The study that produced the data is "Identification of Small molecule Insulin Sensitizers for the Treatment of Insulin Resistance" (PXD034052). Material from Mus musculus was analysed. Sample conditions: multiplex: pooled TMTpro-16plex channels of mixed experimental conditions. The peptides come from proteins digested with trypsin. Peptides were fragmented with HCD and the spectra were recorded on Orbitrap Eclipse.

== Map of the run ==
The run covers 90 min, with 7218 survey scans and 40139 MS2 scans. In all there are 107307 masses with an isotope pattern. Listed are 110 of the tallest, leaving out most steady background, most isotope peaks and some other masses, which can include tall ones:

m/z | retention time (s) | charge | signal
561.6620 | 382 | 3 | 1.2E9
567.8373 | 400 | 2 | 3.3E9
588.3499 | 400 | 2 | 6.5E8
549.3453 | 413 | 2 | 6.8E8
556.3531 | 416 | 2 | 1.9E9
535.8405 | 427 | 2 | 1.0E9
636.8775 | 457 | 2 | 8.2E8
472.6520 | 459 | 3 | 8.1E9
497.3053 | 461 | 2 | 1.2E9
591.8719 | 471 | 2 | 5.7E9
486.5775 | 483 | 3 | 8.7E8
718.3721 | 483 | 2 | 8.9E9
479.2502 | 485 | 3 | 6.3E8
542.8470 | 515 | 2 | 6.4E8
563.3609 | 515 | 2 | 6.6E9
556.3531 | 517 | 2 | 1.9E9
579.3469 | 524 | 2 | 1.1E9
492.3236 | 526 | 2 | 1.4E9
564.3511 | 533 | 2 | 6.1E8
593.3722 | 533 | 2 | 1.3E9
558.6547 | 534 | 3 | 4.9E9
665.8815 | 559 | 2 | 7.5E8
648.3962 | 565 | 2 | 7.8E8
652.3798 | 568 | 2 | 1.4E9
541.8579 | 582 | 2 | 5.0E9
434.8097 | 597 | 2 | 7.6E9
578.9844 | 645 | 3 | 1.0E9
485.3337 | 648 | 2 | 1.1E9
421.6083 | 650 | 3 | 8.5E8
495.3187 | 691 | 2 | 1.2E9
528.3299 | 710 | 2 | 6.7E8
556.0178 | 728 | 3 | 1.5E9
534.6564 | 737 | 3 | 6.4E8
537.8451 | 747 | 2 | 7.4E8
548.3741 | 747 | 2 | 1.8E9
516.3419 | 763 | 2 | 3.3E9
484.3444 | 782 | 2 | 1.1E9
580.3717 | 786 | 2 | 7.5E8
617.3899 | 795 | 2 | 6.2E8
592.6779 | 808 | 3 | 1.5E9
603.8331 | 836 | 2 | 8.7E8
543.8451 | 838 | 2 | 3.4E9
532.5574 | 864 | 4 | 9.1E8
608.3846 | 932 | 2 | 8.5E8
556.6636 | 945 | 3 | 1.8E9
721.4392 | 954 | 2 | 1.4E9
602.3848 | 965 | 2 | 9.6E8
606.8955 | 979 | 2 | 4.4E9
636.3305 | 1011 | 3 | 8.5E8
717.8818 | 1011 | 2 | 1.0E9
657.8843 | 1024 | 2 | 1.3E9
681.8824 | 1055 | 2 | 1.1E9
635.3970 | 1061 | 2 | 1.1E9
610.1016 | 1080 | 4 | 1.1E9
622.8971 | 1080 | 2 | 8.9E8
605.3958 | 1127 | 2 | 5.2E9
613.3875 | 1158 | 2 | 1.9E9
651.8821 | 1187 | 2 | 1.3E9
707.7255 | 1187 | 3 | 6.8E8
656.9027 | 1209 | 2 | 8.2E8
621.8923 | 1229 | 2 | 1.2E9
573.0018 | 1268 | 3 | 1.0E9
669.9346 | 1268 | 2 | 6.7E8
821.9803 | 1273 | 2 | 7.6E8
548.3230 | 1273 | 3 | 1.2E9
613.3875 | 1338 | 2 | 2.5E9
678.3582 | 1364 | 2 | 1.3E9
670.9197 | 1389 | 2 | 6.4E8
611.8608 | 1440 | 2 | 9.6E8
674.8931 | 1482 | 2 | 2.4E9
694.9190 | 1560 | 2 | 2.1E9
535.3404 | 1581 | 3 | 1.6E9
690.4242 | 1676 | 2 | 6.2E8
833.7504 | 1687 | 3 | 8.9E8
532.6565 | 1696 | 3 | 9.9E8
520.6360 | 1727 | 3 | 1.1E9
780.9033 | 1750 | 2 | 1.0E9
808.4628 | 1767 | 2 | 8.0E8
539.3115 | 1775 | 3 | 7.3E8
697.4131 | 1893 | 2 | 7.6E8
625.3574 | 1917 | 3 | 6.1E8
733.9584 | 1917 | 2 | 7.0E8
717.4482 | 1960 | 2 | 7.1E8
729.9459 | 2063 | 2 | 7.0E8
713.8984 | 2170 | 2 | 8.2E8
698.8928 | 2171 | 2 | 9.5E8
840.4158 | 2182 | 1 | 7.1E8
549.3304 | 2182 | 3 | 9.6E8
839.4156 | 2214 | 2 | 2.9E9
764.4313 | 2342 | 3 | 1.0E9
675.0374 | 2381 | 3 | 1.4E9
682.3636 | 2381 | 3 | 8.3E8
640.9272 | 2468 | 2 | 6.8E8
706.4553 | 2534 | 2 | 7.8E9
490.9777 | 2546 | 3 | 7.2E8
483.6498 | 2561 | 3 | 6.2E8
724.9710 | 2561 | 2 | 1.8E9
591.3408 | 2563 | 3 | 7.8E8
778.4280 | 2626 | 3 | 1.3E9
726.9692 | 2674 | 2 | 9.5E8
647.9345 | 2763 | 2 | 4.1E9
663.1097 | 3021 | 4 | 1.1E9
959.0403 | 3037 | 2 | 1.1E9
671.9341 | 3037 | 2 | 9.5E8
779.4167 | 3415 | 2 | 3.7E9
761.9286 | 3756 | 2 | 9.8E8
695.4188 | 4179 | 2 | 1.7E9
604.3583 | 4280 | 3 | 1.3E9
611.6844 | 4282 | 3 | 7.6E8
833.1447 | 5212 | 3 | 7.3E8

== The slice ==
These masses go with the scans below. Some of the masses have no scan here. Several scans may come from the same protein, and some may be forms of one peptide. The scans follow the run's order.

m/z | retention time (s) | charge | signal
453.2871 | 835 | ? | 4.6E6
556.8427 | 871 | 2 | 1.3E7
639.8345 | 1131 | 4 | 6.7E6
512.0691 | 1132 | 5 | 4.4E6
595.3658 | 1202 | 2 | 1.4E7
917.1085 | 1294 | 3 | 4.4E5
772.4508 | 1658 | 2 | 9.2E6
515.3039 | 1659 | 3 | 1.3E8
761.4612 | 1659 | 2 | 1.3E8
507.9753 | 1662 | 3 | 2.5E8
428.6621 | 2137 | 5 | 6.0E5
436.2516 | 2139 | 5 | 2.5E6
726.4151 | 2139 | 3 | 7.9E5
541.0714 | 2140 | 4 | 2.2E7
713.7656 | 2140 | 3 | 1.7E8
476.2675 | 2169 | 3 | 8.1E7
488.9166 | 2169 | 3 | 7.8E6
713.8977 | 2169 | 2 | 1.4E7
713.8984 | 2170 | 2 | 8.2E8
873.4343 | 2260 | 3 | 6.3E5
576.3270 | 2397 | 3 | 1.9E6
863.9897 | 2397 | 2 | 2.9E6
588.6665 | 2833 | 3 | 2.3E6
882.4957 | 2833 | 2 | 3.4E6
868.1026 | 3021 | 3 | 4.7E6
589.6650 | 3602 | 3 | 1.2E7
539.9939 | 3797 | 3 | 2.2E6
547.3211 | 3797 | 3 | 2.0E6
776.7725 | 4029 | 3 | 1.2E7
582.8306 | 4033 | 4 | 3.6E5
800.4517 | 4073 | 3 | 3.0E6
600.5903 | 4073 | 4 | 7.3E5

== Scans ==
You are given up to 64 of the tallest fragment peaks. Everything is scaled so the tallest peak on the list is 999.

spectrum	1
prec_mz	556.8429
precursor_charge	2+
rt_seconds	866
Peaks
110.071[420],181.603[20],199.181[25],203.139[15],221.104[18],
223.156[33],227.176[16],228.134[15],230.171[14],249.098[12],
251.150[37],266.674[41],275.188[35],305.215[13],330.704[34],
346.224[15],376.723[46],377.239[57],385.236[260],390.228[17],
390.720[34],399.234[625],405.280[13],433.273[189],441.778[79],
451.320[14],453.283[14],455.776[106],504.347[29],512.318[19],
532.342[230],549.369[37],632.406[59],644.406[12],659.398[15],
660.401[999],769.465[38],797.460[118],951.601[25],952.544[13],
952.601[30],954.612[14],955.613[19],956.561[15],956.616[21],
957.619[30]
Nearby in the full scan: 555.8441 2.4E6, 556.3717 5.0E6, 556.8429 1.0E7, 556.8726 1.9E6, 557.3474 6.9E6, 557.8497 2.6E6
Assigned peaks:
203.14,y2 +LA
453.28,y4 +HI
433.27,b1 +(+304.21)-Q
532.34,b2 +V
660.40,b3 +Q
797.46,b4 +H
399.23,b4++
455.78,b5++ +I
512.32,b6++ +L
390.23,b4-H2O++
390.72,b4-NH3++
405.28,a1
504.35,a2
632.41,a3
769.47,a4
199.18,internal IL-CO
223.16,internal HI-CO
227.18,internal IL
228.13,internal VQ
251.15,internal HI
110.07,imm H
305.22,whole tag
First choice: (+304.21)-QVQHILA
Assignment confidence: near certain
Lower-ranked matches: nothing close

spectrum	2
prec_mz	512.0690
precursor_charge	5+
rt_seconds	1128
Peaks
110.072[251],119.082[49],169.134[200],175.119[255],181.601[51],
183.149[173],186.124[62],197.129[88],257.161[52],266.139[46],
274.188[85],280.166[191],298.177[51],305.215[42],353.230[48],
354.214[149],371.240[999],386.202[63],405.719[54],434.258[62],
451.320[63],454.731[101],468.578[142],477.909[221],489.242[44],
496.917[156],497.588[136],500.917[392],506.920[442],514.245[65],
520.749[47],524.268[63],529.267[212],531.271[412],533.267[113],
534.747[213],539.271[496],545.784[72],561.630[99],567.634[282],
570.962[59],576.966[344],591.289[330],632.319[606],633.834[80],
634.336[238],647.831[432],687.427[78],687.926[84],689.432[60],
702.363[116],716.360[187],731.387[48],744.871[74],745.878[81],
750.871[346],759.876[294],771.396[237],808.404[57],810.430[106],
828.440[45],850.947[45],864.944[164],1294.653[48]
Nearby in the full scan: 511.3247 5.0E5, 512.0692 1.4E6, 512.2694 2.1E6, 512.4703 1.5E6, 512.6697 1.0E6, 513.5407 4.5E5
Assigned peaks:
175.12,y1 +R
274.19,y2 +V
371.24,y3 +P
186.12,y3++
531.27,y4 +C(+57.02)
266.14,y4++
632.32,y5 +T
731.39,y6 +V
828.44,y7 +P
434.26,b1 +(+304.21)-E
634.34,b3 +AE
771.40,b4 +H
386.20,b4++
454.73,b5++ +H
534.75,b6++ +C(+57.02)
591.29,b7++ +L
1294.65,b8 +L
647.83,b8++
716.36,b9++ +H
477.91,b9+++
759.88,b10++ +S
506.92,b10+++
808.40,b11++ +P
539.27,b11+++
864.94,b12++ +I
576.97,b12+++
257.16,y2-NH3
353.23,y3-H2O
354.21,y3-NH3
514.25,y4-NH3
810.43,y7-H2O
405.72,y7-H2O++
750.87,b10-H2O++
169.13,internal PV-CO
197.13,internal PV
280.17,internal SPI-H2O
298.18,internal SPI
524.27,internal HC(+57.02)LL
110.07,imm H
305.22,whole tag
First choice: (+304.21)-EAEHHC(+57.02)LLHSPIPVTC(+57.02)PVR
Assignment confidence: near certain
Lower-ranked matches: nothing close

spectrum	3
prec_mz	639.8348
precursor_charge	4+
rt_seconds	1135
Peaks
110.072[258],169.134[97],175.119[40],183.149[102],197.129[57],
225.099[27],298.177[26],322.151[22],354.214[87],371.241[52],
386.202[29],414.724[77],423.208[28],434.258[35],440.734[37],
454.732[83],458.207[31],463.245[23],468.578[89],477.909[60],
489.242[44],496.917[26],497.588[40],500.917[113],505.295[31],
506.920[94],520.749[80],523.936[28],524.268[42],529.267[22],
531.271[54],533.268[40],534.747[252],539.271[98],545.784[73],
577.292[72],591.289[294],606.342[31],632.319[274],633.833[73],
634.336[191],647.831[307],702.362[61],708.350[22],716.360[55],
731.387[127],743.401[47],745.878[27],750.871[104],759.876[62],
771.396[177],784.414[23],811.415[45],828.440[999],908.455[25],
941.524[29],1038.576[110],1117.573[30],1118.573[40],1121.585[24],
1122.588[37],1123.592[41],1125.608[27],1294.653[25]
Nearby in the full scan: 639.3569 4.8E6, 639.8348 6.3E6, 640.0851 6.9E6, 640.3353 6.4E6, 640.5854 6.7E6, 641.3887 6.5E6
The same neutral mass as scan 2, at another charge and at about the same time. Shared peaks include scan 2's b10+++, b11+++, y1, y3, y4, y5, y6 and y7.
Assigned peaks:
175.12,y1 +R
371.24,y3 +PV
531.27,y4 +C(+57.02)
632.32,y5 +T
731.39,y6 +V
828.44,y7 +P
414.72,y7++
941.52,y8 +I
1038.58,y9 +P
1125.61,y10 +S
434.26,b1 +(+304.21)-E
505.30,b2 +A
634.34,b3 +E
771.40,b4 +H
386.20,b4++
908.46,b5 +H
454.73,b5++
534.75,b6++ +C(+57.02)
591.29,b7++ +L
1294.65,b8 +L
647.83,b8++
716.36,b9++ +H
477.91,b9+++
759.88,b10++ +S
506.92,b10+++
539.27,b11+++ +P
354.21,y3-NH3
811.42,y7-NH3
750.87,b10-H2O++
606.34,a3
743.40,a4
169.13,internal PV-CO
197.13,internal PV
225.10,internal HS
298.18,internal SPI
322.15,internal HSP
458.21,internal PVTC(+57.02)
524.27,internal HC(+57.02)LL
110.07,imm H
First choice: (+304.21)-EAEHHC(+57.02)LLHSPIPVTC(+57.02)PVR
Assignment confidence: near certain
Lower-ranked matches: nothing close

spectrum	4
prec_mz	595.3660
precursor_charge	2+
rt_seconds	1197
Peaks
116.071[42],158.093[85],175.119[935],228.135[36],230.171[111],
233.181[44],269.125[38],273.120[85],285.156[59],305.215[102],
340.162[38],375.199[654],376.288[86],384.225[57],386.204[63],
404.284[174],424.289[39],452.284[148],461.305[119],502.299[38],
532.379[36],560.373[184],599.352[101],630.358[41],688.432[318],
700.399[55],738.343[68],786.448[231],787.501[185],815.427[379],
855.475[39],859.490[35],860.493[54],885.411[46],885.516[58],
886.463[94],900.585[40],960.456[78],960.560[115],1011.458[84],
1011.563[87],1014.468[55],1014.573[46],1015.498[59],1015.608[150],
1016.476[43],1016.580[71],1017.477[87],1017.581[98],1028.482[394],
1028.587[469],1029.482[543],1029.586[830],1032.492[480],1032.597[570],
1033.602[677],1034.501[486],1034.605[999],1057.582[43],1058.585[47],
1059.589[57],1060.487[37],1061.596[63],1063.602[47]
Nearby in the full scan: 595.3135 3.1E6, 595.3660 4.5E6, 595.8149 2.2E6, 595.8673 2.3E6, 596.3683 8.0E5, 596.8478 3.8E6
Assigned peaks:
175.12,y1 +R
502.30,y4 +VLD
630.36,y5 +Q
786.45,y7 +GV
404.28,b1 +(+304.21)-V
461.31,b2 +G
560.37,b3 +V
688.43,b4 +Q
787.50,b5 +V
900.59,b6 +L
1015.61,b7 +D
158.09,y1-NH3
273.12,y2-NH3
386.20,y3-NH3
376.29,a1
532.38,a3
285.16,internal GVQ
384.23,internal GVQV
305.22,whole tag
First choice: (+304.21)-VGVQVLDR
Assignment confidence: near certain
Lower-ranked matches: nothing close

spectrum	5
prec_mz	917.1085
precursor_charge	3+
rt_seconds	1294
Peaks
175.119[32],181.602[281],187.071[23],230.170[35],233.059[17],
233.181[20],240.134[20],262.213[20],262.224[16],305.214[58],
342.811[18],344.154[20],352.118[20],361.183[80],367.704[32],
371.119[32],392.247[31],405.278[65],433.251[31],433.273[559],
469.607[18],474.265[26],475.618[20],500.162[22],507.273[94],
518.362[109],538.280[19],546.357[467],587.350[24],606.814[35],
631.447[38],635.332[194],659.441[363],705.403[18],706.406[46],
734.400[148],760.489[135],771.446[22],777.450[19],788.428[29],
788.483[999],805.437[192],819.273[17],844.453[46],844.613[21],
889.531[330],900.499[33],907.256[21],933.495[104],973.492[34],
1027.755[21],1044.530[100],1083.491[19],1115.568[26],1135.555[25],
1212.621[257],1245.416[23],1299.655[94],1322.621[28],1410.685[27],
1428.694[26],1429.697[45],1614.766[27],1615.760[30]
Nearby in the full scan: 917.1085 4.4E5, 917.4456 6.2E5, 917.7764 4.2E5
Assigned peaks:
175.12,y1 +R
361.18,y3 +GE
474.27,y4 +L
587.35,y5 +L
844.45,y7 +EQ
973.49,y8 +E
1044.53,y9 +A
1115.57,y10 +A
1212.62,y11 +P
606.81,y11++
1299.66,y12 +S
1428.69,y13 +E
1614.77,y15 +GE
392.25,b1 +(+304.21)-S
507.27,b2 +D
635.33,b3 +Q
734.40,b4 +V
805.44,b5 +A
933.50,b6 +Q
1135.56,b8 +SD
344.15,y3-NH3
1410.69,y13-H2O
706.41,a4
240.13,internal PAA
305.21,whole tag
1429.70,y13 13C
1615.76,y15 13C
First choice: (+304.21)-SDQVAQSDGEESPAAEEQLLGER
Assignment confidence: near certain
Lower-ranked matches: nothing close

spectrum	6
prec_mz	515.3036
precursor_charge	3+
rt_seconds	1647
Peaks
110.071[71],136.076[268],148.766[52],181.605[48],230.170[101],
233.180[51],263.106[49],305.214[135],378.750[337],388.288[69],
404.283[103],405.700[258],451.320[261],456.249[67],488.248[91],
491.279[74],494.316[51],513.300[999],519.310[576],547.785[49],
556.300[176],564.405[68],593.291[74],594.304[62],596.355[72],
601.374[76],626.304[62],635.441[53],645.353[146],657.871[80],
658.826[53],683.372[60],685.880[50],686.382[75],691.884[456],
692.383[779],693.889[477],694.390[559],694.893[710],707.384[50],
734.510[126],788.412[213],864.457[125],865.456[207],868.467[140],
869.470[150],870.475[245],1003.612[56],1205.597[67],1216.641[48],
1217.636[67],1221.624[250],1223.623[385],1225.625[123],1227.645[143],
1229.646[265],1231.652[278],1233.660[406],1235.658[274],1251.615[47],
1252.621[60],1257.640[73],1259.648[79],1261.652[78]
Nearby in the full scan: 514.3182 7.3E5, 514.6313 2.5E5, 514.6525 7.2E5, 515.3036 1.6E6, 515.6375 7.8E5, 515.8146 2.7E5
Assigned peaks:
451.32,y1 +K(+304.21)
564.41,y2 +L
635.44,y3 +A
734.51,y4 +V
513.30,y7++ +GPD(+21.98)
404.28,b1 +(+304.21)-V
519.31,b2 +D
305.21,whole tag
First choice: (+304.21)-VDGPDVALK(+304.21) and a sodium ion in place of a proton (+21.982 Da), position not fixed by the fragments
Assignment confidence: very likely
Lower-ranked matches: nothing close

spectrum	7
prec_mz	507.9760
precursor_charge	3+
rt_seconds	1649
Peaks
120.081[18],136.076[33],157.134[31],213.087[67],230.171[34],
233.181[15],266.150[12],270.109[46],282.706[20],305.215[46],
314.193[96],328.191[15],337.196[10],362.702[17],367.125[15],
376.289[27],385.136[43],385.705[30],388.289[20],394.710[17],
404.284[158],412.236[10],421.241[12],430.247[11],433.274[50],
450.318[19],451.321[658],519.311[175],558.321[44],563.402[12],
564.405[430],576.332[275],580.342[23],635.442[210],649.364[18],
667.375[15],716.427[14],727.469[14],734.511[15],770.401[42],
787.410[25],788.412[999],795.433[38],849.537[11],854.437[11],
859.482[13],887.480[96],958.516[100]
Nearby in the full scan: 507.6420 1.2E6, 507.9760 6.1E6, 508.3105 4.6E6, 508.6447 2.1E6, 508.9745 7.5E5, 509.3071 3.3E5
Relative to scan 6, this peptide measures about 21.98 Da lighter. The peaks in common include scan 6's b1, b2, y1, y2, y3 and y4.
Assigned peaks:
451.32,y1 +K(+304.21)
564.41,y2 +L
282.71,y2++
635.44,y3 +A
734.51,y4 +V
849.54,y5 +D
404.28,b1 +(+304.21)-V
519.31,b2 +D
576.33,b3 +G
788.41,b5 +PD
887.48,b6 +V
958.52,b7 +A
558.32,b3-H2O
770.40,b5-H2O
376.29,a1
859.48,a6
213.09,internal PD
270.11,internal DGP
385.14,internal DGPD
305.22,whole tag
First choice: (+304.21)-VDGPDVALK(+304.21)
Assignment confidence: near certain
Lower-ranked matches: nothing close

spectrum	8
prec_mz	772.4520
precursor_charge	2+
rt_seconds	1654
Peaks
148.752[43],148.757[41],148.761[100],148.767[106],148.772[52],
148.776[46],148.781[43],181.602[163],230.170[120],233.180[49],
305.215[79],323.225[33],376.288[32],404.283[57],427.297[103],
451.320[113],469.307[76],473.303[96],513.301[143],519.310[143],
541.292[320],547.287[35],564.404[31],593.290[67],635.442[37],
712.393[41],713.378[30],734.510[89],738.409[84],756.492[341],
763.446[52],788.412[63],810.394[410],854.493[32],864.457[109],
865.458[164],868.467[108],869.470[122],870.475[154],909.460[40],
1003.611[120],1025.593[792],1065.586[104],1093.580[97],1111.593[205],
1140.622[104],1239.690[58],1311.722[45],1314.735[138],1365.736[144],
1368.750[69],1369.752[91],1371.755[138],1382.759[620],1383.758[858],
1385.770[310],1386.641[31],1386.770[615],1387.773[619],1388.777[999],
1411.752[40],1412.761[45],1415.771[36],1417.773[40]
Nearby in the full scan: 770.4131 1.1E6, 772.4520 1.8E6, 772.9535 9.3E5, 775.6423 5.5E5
The same neutral mass as scan 6, at another charge and at about the same time. A modification may sit on another residue here, which would move the fragments between the two sites. Recurring here: scan 6's b1, y1, y2, y3 and y4.
Assigned peaks:
451.32,y1 +K(+304.21)
564.40,y2 +L
635.44,y3 +A
734.51,y4 +V
1003.61,y7 +GPD
1140.62,y8 +D(+21.98)
404.28,b1 +(+304.21)-V
541.29,b2 +D(+21.98)
810.39,b5 +GPD
909.46,b6 +V
1093.58,b8 +AL
376.29,a1
513.30,a2
1065.59,a8
763.45,prec-H2O++
305.22,whole tag
First choice: (+304.21)-VDGPDVALK(+304.21), carrying a sodium ion in place of a proton (+21.982 Da) at an undetermined site
Assignment confidence: very likely
Lower-ranked matches: nothing close

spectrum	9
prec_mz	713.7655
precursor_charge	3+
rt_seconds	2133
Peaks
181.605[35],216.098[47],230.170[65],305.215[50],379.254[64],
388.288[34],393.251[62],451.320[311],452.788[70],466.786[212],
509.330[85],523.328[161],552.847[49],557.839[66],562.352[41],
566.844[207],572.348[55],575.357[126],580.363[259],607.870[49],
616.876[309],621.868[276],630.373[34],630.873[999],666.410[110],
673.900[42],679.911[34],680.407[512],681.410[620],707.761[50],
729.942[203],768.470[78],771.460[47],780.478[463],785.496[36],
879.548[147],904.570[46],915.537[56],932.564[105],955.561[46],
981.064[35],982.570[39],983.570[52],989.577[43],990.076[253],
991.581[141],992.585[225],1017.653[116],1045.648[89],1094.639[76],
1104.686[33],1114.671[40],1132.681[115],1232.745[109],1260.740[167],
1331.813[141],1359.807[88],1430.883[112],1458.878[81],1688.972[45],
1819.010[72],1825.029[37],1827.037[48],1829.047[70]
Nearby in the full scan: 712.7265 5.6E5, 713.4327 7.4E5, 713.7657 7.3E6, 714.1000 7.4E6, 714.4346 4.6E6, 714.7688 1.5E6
Assigned peaks:
451.32,y1 +K(+304.21)
580.36,y2 +E
681.41,y3 +T
780.48,y4 +V
879.55,y5 +V
1094.64,y7 +SQ
785.50,b4
393.25,b4++
932.56,b5 +F
466.79,b5++
1045.65,b6 +I
523.33,b6++
1132.68,b7 +S
566.84,b7++
1260.74,b8 +Q
630.87,b8++
1359.81,b9 +V
680.41,b9++
1458.88,b10 +V
729.94,b10++
1688.97,b12 +TE
562.35,y2-H2O
572.35,b2-NH3
768.47,b4-NH3
915.54,b5-NH3
1114.67,b7-H2O
557.84,b7-H2O++
621.87,b8-H2O++
771.46,b11-H2O++
904.57,a5
1017.65,a6
1104.69,a7
1232.75,a8
1331.81,a9
1430.88,a10
707.76,prec-H2O+++
216.10,internal SQ
305.22,whole tag
First choice: (+304.21)-RQPVFISQVVTEK(+304.21)
Assignment confidence: near certain
Lower-ranked matches: nothing close

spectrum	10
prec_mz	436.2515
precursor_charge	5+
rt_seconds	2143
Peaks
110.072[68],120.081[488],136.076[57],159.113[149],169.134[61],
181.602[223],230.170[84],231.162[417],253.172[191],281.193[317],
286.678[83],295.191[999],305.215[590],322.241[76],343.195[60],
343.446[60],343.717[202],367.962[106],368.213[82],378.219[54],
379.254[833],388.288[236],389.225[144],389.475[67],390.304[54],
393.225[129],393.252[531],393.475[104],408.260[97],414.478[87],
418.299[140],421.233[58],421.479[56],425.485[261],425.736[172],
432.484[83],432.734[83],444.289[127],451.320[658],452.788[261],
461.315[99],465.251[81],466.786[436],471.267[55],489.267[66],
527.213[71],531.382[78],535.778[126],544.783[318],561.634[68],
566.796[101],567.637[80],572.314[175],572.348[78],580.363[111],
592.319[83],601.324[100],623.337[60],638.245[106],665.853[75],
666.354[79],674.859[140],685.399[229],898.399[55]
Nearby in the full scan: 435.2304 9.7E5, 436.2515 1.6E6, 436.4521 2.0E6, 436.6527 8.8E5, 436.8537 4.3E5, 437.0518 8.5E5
Against scan 9, this peptide measures about 37.95 Da heavier. Shared peaks include scan 9's b4++, b5++ and y1.
Assigned peaks:
451.32,y1 +K(+304.21)
566.80,y7++
623.34,y8++ +I
461.32,b1 +(+304.21)-R
231.16,b1++
295.19,b2++ +Q
343.72,b3++ +P
393.25,b4++ +V
466.79,b5++ +F
572.35,b2-NH3
286.68,b2-NH3++
120.08,imm F
305.22,whole tag
First choice: (+304.21)-RQPVFISQVVTEK(+304.21) with a calcium ion in place of two protons (+37.947 Da) (unlocalised)
Assignment confidence: very likely
Lower-ranked matches: nothing close

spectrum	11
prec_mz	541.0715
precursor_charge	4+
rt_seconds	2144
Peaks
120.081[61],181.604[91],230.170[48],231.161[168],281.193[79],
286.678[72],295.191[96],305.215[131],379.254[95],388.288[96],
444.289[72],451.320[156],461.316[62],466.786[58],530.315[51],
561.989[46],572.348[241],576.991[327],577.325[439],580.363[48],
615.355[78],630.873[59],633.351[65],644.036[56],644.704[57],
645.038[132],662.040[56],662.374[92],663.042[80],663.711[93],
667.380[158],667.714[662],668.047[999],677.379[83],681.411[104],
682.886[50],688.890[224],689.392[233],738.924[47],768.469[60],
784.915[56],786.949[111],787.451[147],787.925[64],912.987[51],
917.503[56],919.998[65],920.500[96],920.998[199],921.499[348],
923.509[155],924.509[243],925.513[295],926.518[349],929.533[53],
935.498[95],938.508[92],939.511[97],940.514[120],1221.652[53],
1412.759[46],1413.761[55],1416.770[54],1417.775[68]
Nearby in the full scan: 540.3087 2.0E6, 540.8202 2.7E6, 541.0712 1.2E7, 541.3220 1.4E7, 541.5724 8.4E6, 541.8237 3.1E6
Assigned peaks: no ion series assigned
First choice: unassigned

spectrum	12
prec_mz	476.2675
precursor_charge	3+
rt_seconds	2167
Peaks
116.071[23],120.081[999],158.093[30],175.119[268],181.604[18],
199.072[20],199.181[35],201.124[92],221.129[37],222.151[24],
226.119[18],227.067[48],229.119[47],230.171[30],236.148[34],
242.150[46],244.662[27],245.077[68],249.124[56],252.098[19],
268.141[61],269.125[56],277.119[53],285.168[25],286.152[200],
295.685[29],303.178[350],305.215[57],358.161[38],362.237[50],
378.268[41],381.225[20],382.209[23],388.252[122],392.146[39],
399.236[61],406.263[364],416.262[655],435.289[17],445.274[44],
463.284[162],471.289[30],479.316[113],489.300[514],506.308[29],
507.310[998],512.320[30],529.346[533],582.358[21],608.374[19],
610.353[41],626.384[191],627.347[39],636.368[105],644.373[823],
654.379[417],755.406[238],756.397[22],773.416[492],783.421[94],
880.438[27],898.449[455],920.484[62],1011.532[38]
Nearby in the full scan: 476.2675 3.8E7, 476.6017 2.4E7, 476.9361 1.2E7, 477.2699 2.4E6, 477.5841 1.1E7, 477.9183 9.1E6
Assigned peaks:
175.12,y1 +R
303.18,y2 +Q
416.26,y3 +I
529.35,y4 +L
644.37,y5 +D
773.42,y6 +E
920.48,y7 +F
406.26,b1 +(+304.21)-T
507.31,b2 +T
654.38,b3 +F
783.42,b4 +E
898.45,b5 +D
1011.53,b6 +L
158.09,y1-NH3
285.17,y2-H2O
286.15,y2-NH3
399.24,y3-NH3
512.32,y4-NH3
627.35,y5-NH3
755.41,y6-H2O
756.40,y6-NH3
489.30,b2-H2O
636.37,b3-H2O
880.44,b5-H2O
378.27,a1
479.32,a2
626.38,a3
201.12,internal DL-CO
221.13,internal TF-CO
227.07,internal ED-H2O
229.12,internal DL
242.15,internal IQ
245.08,internal ED
249.12,internal TF
277.12,internal FE
358.16,internal EDL
392.15,internal FED
120.08,imm F
305.22,whole tag
First choice: (+304.21)-TTFEDLIQR
Assignment confidence: near certain
Lower-ranked matches: nothing close

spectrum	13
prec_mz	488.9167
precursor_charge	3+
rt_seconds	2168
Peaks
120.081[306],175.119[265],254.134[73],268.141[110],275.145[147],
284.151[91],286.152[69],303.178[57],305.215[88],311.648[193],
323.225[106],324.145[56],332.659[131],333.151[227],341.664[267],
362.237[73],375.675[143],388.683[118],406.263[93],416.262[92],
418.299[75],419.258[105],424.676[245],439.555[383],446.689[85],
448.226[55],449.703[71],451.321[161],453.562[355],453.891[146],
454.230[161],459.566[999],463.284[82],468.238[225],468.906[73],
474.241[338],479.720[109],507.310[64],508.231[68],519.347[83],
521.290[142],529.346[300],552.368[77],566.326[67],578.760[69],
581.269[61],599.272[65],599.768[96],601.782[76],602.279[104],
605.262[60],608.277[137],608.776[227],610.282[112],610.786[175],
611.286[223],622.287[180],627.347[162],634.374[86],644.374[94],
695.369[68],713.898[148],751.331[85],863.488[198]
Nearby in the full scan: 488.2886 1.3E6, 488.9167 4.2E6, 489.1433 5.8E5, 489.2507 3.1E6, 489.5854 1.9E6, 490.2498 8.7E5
Against scan 12, this peptide measures about 37.95 Da heavier. Recurring here: scan 12's b1, b2, y1, y2, y3 and y4.
Assigned peaks:
175.12,y1 +R
303.18,y2 +Q
416.26,y3 +I
529.35,y4 +L
341.66,y5++ +D(+37.95)
479.72,y7++ +FE
406.26,b1 +(+304.21)-T
507.31,b2 +T
286.15,y2-NH3
332.66,y5-H2O++
333.15,y5-NH3++
120.08,imm F
305.22,whole tag
First choice: (+304.21)-TTFEDLIQR, carrying a calcium ion in place of two protons (+37.947 Da) at an undetermined site
Assignment confidence: very likely
Lower-ranked matches: nothing close

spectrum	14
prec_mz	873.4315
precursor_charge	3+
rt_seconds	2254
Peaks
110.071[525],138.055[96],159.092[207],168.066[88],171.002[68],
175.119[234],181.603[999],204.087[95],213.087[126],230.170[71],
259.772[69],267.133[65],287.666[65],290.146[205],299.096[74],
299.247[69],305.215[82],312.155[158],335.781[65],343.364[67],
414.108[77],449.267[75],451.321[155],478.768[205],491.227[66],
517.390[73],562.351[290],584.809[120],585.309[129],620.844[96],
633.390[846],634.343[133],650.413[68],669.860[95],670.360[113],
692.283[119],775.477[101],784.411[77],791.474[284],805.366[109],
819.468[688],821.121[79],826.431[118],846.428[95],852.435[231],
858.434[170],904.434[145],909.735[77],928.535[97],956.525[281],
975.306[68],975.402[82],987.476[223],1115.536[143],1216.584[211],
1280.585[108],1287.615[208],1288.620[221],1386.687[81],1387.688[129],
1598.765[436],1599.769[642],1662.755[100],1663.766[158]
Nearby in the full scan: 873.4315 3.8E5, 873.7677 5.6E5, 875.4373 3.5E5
Assigned peaks:
175.12,y1 +R
290.15,y2 +D
692.28,y6
805.37,y7 +L
904.43,y8 +V
1280.59,y11 +TQM(+15.99)
1662.76,y15
449.27,b2 +(+304.21)-SG
562.35,b3 +L
633.39,b4 +A
819.47,b5 +W
956.53,b6 +H
478.77,b6++
584.81,b8++ +PD
634.34,b9++ +V
669.86,b10++ +A
784.41,b12++ +TQ
987.48,y9-CH4SO
1115.54,y10-CH4SO
1216.58,y11-CH4SO
1287.62,y12-CH4SO
1386.69,y13-CH4SO
1598.77,y15-CH4SO
791.47,a5
928.54,a6
312.16,internal PDV
110.07,imm H
159.09,imm W
305.22,whole tag
585.31,b8++ 13C
670.36,b10++ 13C
1288.62,y12-CH4SO 13C
1387.69,y13-CH4SO 13C
1599.77,y15-CH4SO 13C
1663.77,y15 13C
First choice: (+304.21)-SGLAWHPDVATQM(+15.99)VLASEDDR
Assignment confidence: near certain
Lower-ranked matches: nothing close

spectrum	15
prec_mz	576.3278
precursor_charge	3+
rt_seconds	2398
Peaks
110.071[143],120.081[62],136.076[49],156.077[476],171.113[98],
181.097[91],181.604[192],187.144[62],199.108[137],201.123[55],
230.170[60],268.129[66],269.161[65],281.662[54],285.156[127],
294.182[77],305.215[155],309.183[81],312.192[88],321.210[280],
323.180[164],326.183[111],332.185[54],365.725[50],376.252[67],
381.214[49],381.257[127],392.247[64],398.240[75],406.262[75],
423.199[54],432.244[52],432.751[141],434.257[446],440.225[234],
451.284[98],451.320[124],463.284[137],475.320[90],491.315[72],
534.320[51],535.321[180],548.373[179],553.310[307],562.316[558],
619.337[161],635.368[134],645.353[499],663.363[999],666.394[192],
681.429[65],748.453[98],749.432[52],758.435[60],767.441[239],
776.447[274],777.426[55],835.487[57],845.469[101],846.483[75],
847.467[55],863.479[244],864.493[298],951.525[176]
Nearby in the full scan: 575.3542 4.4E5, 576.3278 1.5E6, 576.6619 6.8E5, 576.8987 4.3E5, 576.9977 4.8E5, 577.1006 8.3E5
Assigned peaks:
156.08,y1 +H
269.16,y2 +L
326.18,y3 +G
440.23,y4 +N
553.31,y5 +I
666.39,y6 +I
767.44,y7 +T
864.49,y8 +P
432.75,y8++
951.53,y9 +S
434.26,b1 +(+304.21)-E
562.32,b2 +Q
663.36,b3 +T
776.45,b4 +L
863.48,b5 +S
423.20,y4-NH3
749.43,y7-H2O
846.48,y8-H2O
847.47,y8-NH3
645.35,b3-H2O
758.44,b4-H2O
845.47,b5-H2O
406.26,a1
534.32,a2
635.37,a3
748.45,a4
835.49,a5
171.11,internal GL
181.10,internal PT-H2O
199.11,internal PT
201.12,internal LS
285.16,internal ING
294.18,internal PTI-H2O
312.19,internal PTI
398.24,internal IING
110.07,imm H
305.22,whole tag
First choice: (+304.21)-EQTLSPTIINGLH
Assignment confidence: near certain
Lower-ranked matches: nothing close

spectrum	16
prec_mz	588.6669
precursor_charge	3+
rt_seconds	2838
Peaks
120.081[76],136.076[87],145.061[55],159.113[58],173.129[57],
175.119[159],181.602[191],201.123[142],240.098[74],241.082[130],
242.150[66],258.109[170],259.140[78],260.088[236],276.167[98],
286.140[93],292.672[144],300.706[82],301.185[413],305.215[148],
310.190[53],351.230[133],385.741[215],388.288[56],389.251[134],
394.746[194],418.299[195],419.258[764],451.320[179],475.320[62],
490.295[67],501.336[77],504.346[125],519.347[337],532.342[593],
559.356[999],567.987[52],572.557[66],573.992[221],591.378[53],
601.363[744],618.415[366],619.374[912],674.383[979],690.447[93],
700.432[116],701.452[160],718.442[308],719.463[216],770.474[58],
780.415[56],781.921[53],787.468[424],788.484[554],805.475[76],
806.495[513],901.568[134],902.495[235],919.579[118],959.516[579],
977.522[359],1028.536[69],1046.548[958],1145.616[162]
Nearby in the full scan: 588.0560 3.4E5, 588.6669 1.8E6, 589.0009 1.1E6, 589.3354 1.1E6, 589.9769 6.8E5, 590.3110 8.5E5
Assigned peaks:
175.12,y1 +R
276.17,y2 +T
389.25,y3 +I
559.36,y5 +GL
674.38,y6 +D
787.47,y7 +I
902.50,y8 +D
959.52,y9 +G
1046.55,y10 +S
1145.62,y11 +V
419.26,b1 +(+304.21)-N
532.34,b2 +I
619.37,b3 +S
718.44,b4 +V
805.48,b5 +S
977.52,b7 +GD
259.14,y2-NH3
1028.54,y10-H2O
601.36,b3-H2O
700.43,b4-H2O
504.35,a2
591.38,a3
690.45,a4
145.06,internal SG
173.13,internal IS-CO
201.12,internal IS
260.09,internal SGD
286.14,internal GDI
305.22,whole tag
First choice: (+304.21)-NISVSGDIDGLITR
Assignment confidence: near certain
Lower-ranked matches: nothing close

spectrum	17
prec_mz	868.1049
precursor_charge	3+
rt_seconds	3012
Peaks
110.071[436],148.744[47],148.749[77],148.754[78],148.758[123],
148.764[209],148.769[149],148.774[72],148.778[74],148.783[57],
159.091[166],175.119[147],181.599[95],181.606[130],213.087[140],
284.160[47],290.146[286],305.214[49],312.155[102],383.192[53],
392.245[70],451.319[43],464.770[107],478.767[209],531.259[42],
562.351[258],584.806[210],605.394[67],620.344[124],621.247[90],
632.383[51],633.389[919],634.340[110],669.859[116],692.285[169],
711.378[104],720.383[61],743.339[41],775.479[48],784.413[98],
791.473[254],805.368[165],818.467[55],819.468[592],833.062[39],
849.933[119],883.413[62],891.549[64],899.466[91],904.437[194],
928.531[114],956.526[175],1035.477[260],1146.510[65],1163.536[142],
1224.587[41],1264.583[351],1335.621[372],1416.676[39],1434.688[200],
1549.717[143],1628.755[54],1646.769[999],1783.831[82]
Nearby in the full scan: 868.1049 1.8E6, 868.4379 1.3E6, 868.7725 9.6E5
Relative to scan 14, the neutral mass is about 15.98 Da lighter. Shared peaks include scan 14's b9++, b10++, b12++, y1, y2, y6, y7 and y8. Moved by the same mass: scan 14's y11 to 1264.58, y15 to 1646.77.
Assigned peaks:
175.12,y1 +R
290.15,y2 +D
621.25,y5 +SED
692.29,y6 +A
805.37,y7 +L
904.44,y8 +V
1035.48,y9 +M
1163.54,y10 +Q
1264.58,y11 +T
1335.62,y12 +A
1434.69,y13 +V
1549.72,y14 +D
1646.77,y15 +P
1783.83,y16 +H
392.25,b1 +(+304.21)-S
562.35,b3 +GL
633.39,b4 +A
819.47,b5 +W
956.53,b6 +H
478.77,b6++
584.81,b8++ +PD
634.34,b9++ +V
669.86,b10++ +A
720.38,b11++ +T
784.41,b12++ +Q
849.93,b13++ +M
899.47,b14++ +V
1146.51,y10-NH3
1416.68,y13-H2O
1628.76,y15-H2O
883.41,y16-H2O++
711.38,b11-H2O++
605.39,a4
791.47,a5
928.53,a6
213.09,internal PD
312.16,internal PDV
383.19,internal PDVA
110.07,imm H
159.09,imm W
305.21,whole tag
First choice: (+304.21)-SGLAWHPDVATQMVLASEDDR
Assignment confidence: near certain
Lower-ranked matches: nothing close

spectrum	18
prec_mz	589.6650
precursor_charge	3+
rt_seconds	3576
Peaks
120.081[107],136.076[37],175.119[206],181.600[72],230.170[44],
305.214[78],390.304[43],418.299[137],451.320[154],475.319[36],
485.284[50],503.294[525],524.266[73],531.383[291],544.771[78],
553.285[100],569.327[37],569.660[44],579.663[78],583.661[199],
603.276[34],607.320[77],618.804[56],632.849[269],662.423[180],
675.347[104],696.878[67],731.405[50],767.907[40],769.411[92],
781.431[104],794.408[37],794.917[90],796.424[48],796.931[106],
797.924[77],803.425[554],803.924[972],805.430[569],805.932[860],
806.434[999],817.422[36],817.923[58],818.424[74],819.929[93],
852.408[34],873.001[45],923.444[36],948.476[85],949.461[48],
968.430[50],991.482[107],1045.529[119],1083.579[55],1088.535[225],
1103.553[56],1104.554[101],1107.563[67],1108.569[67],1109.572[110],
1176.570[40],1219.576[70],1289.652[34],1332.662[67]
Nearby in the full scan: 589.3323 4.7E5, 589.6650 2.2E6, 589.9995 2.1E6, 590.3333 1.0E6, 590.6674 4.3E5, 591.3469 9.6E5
Assigned peaks:
175.12,y1 +R
503.29,y4 +QLS
553.29,y10++
618.80,y11++ +M
675.35,y12++ +I
418.30,b1 +(+304.21)-I
531.38,b2 +I
662.42,b3 +M
485.28,y4-H2O
991.48,y9-NH3
1088.54,y10-NH3
544.77,y10-NH3++
1219.58,y11-NH3
1332.66,y12-NH3
390.30,a1
583.66,prec-H2O+++
603.28,internal PPSALD(+21.98)
305.21,whole tag
First choice: (+304.21)-IIMPPSALDQLSR, carrying a sodium ion in place of a proton (+21.982 Da) at an undetermined site
Assignment confidence: toss-up
Lower-ranked matches: nothing close

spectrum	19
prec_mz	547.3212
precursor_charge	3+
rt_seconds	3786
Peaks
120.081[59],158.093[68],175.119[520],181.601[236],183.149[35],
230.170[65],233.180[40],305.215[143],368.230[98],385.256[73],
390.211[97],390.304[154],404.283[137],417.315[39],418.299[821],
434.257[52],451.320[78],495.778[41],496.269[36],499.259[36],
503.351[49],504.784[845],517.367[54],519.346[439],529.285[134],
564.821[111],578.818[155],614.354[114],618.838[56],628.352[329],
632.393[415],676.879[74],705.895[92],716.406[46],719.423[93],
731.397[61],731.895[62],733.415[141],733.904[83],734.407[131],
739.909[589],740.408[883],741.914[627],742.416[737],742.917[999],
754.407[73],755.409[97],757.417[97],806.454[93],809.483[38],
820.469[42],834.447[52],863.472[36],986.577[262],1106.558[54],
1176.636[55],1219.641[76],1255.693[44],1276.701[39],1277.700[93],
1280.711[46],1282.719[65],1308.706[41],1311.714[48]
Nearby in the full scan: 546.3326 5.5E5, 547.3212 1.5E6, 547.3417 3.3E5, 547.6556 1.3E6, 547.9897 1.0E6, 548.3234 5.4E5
Assigned peaks:
175.12,y1 +R
385.26,y3 +PL
986.58,y8
618.84,y10++ +LD(+21.98)
404.28,b1 +(+304.21)-V
517.37,b2 +L
1255.69,b8
158.09,y1-NH3
368.23,y3-NH3
1106.56,y9-NH3
1219.64,y10-NH3
120.08,imm F
305.22,whole tag
First choice: (+304.21)-VLDQFQVVPLR with a sodium ion in place of a proton (+21.982 Da) (unlocalised)
Assignment confidence: toss-up
Lower-ranked matches: nothing close

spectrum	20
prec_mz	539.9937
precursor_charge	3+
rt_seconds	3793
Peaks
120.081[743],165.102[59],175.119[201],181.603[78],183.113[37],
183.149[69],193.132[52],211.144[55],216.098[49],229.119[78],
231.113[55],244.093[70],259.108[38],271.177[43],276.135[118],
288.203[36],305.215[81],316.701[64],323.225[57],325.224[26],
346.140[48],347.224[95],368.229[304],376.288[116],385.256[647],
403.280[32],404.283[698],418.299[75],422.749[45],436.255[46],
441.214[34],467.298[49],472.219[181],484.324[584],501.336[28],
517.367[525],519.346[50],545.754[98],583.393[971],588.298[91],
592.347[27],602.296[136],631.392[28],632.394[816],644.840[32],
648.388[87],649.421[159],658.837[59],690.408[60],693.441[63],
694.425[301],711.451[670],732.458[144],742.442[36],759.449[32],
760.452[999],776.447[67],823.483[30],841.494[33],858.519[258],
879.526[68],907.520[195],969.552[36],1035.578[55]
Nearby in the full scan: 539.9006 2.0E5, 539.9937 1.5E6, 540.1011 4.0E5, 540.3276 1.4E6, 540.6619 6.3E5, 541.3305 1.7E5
Assigned peaks:
175.12,y1 +R
288.20,y2 +L
385.26,y3 +P
193.13,y3++
484.32,y4 +V
583.39,y5 +V
711.45,y6 +Q
858.52,y7 +F
404.28,b1 +(+304.21)-V
517.37,b2 +L
632.39,b3 +D
760.45,b4 +Q
907.52,b5 +F
1035.58,b6 +Q
271.18,y2-NH3
368.23,y3-NH3
467.30,y4-NH3
694.43,y6-NH3
841.49,y7-NH3
969.55,y8-NH3
742.44,b4-H2O
376.29,a1
732.46,a4
879.53,a5
183.15,internal PL-CO
211.14,internal PL
216.10,internal DQ-CO
229.12,internal LD
244.09,internal DQ
276.14,internal QF
120.08,imm F
305.22,whole tag
First choice: (+304.21)-VLDQFQVVPLR
Assignment confidence: near certain
Lower-ranked matches: nothing close

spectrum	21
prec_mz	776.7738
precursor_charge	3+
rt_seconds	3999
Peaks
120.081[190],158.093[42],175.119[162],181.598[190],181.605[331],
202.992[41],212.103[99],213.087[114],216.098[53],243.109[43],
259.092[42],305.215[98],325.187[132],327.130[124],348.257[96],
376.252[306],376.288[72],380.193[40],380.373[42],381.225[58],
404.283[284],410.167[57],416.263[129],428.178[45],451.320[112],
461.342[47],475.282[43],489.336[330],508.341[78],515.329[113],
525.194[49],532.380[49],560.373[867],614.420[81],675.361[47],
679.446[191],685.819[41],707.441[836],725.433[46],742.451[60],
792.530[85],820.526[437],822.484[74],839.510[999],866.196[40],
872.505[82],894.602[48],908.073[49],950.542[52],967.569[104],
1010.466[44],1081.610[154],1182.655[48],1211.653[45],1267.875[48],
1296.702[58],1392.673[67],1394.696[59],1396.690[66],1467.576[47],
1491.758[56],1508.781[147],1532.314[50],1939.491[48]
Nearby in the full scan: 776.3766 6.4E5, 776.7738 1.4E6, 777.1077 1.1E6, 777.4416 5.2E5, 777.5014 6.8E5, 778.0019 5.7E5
Assigned peaks:
175.12,y1 +R
416.26,y3 +QL
515.33,y4 +V
742.45,y6 +NI
839.51,y7 +P
967.57,y8 +Q
1081.61,y9 +N
1182.66,y10 +T
1296.70,y11 +N
1508.78,y13 +PD
376.25,b1 +(+304.21)-A
489.34,b2 +L
560.37,b3 +A
707.44,b4 +F
820.53,b5 +L
158.09,y1-NH3
725.43,y6-NH3
822.48,y7-NH3
950.54,y8-NH3
1394.70,y12-NH3
1491.76,y13-NH3
348.26,a1
461.34,a2
532.38,a3
679.45,a4
792.53,a5
212.10,internal PN
213.09,internal PD
216.10,internal NT
243.11,internal NQ
325.19,internal PNI
327.13,internal PDN
428.18,internal PDNT
120.08,imm F
305.22,whole tag
First choice: (+304.21)-ALAFLPDNTNQPNIVQLR
Assignment confidence: near certain
Lower-ranked matches: nothing close

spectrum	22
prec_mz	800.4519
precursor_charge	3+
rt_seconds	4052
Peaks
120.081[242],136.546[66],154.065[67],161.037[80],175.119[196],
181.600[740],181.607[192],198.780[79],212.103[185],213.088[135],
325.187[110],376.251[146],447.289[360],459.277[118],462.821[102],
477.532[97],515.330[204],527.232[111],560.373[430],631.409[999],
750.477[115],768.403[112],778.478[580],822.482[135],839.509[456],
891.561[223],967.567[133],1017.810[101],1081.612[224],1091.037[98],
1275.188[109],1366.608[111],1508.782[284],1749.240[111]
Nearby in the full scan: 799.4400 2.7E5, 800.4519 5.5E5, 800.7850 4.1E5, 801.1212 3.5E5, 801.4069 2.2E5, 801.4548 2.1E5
Compared with scan 21, the neutral mass is about 71.03 Da heavier. The peaks in common include scan 21's b1, y1, y4, y7, y8, y9 and y13. Moved by the same mass: scan 21's b2 to 560.37 (b3 here), b3 to 631.41 (b4 here), b4 to 778.48 (b5 here), b5 to 891.56 (b6 here).
Assigned peaks:
175.12,y1 +R
515.33,y4 +VQL
839.51,y7 +PNI
967.57,y8 +Q
1081.61,y9 +N
1508.78,y13
376.25,b1 +(+304.21)-A
447.29,b2 +A
560.37,b3 +L
631.41,b4 +A
778.48,b5 +F
891.56,b6 +L
822.48,y7-NH3
212.10,internal PN
213.09,internal PD
325.19,internal PNI
120.08,imm F
First choice: (+304.21)-AALAFLPDNTNQPNIVQLR
Assignment confidence: near certain
Lower-ranked matches: nothing close

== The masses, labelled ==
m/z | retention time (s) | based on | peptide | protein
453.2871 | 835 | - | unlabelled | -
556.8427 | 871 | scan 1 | (+304.21)-QVQHILA | Sec31a (or a close relative)
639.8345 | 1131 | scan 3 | (+304.21)-EAEHHC(+57.02)LLHSPIPVTC(+57.02)PVR | Abhd10
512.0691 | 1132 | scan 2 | (+304.21)-EAEHHC(+57.02)LLHSPIPVTC(+57.02)PVR | Abhd10
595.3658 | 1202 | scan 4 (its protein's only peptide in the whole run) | (+304.21)-VGVQVLDR | Poglut2 (rests on one peptide)
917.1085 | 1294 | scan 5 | (+304.21)-SDQVAQSDGEESPAAEEQLLGER | Sec31a
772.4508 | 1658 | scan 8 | (+304.21)-VDGPDVALK(+304.21) + a sodium ion in place of a proton (+21.982 Da) (site open) | Sec31a
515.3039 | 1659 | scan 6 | (+304.21)-VDGPDVALK(+304.21) with a sodium ion in place of a proton (+21.982 Da); the site is not settled | Sec31a
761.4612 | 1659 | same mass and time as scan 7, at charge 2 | (+304.21)-VDGPDVALK(+304.21) | Sec31a
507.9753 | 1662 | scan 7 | (+304.21)-VDGPDVALK(+304.21) | Sec31a
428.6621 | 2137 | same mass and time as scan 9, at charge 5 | (+304.21)-RQPVFISQVVTEK(+304.21) | Sec31a
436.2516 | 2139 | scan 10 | (+304.21)-RQPVFISQVVTEK(+304.21) plus a calcium ion in place of two protons (+37.947 Da), site not determined | Sec31a
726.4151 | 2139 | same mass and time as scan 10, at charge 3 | (+304.21)-RQPVFISQVVTEK(+304.21) with a calcium ion in place of two protons (+37.947 Da); the site is not settled | Sec31a
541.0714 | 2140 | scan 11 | unlabelled | -
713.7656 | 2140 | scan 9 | (+304.21)-RQPVFISQVVTEK(+304.21) | Sec31a
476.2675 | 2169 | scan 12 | (+304.21)-TTFEDLIQR | Sec31a
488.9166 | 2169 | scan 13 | (+304.21)-TTFEDLIQR and a calcium ion in place of two protons (+37.947 Da), position not fixed by the fragments | Sec31a
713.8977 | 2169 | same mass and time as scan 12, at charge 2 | (+304.21)-TTFEDLIQR | Sec31a
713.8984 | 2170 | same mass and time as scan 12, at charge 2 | (+304.21)-TTFEDLIQR | Sec31a
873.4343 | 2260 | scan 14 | (+304.21)-SGLAWHPDVATQM(+15.99)VLASEDDR | Sec31a
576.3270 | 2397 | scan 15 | (+304.21)-EQTLSPTIINGLH | Sec31a
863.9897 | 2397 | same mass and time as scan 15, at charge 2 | (+304.21)-EQTLSPTIINGLH | Sec31a
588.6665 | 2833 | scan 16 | (+304.21)-NISVSGDIDGLITR | Sec31a
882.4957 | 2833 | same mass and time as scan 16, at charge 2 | (+304.21)-NISVSGDIDGLITR | Sec31a
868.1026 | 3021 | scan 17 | (+304.21)-SGLAWHPDVATQMVLASEDDR | Sec31a
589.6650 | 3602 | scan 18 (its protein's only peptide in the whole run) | (+304.21)-IIMPPSALDQLSR plus a sodium ion in place of a proton (+21.982 Da), site not determined (only a guess) | Ufd1, if the peptide is right (rests on one peptide)
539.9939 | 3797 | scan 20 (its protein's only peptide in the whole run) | (+304.21)-VLDQFQVVPLR | Sorcs2 (rests on one peptide)
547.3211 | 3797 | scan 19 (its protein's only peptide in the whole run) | (+304.21)-VLDQFQVVPLR, carrying a sodium ion in place of a proton (+21.982 Da) at an undetermined site (only a guess) | Sorcs2, if the peptide is right (rests on one peptide)
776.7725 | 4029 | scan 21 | (+304.21)-ALAFLPDNTNQPNIVQLR | Sec31a
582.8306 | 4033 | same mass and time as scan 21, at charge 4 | (+304.21)-ALAFLPDNTNQPNIVQLR | Sec31a
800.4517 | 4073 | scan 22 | (+304.21)-AALAFLPDNTNQPNIVQLR | Sec31a
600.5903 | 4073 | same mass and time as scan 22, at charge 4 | (+304.21)-AALAFLPDNTNQPNIVQLR | Sec31a

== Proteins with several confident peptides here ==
- Scans 1, 5, 6, 7, 8, 9, 10, 12, 13, 14, 15, 16, 17, 21 and 22: 10 peptides of Protein transport protein Sec31A (Sec31a, Q3UPL0). These scans cover residues 179-185, 217-237, 423-435, 510-518, 520-542, 561-574, 764-782, 1131-1139 and 1169-1181 of its 1230 residues. 1 of the peptides could also come from a close relative.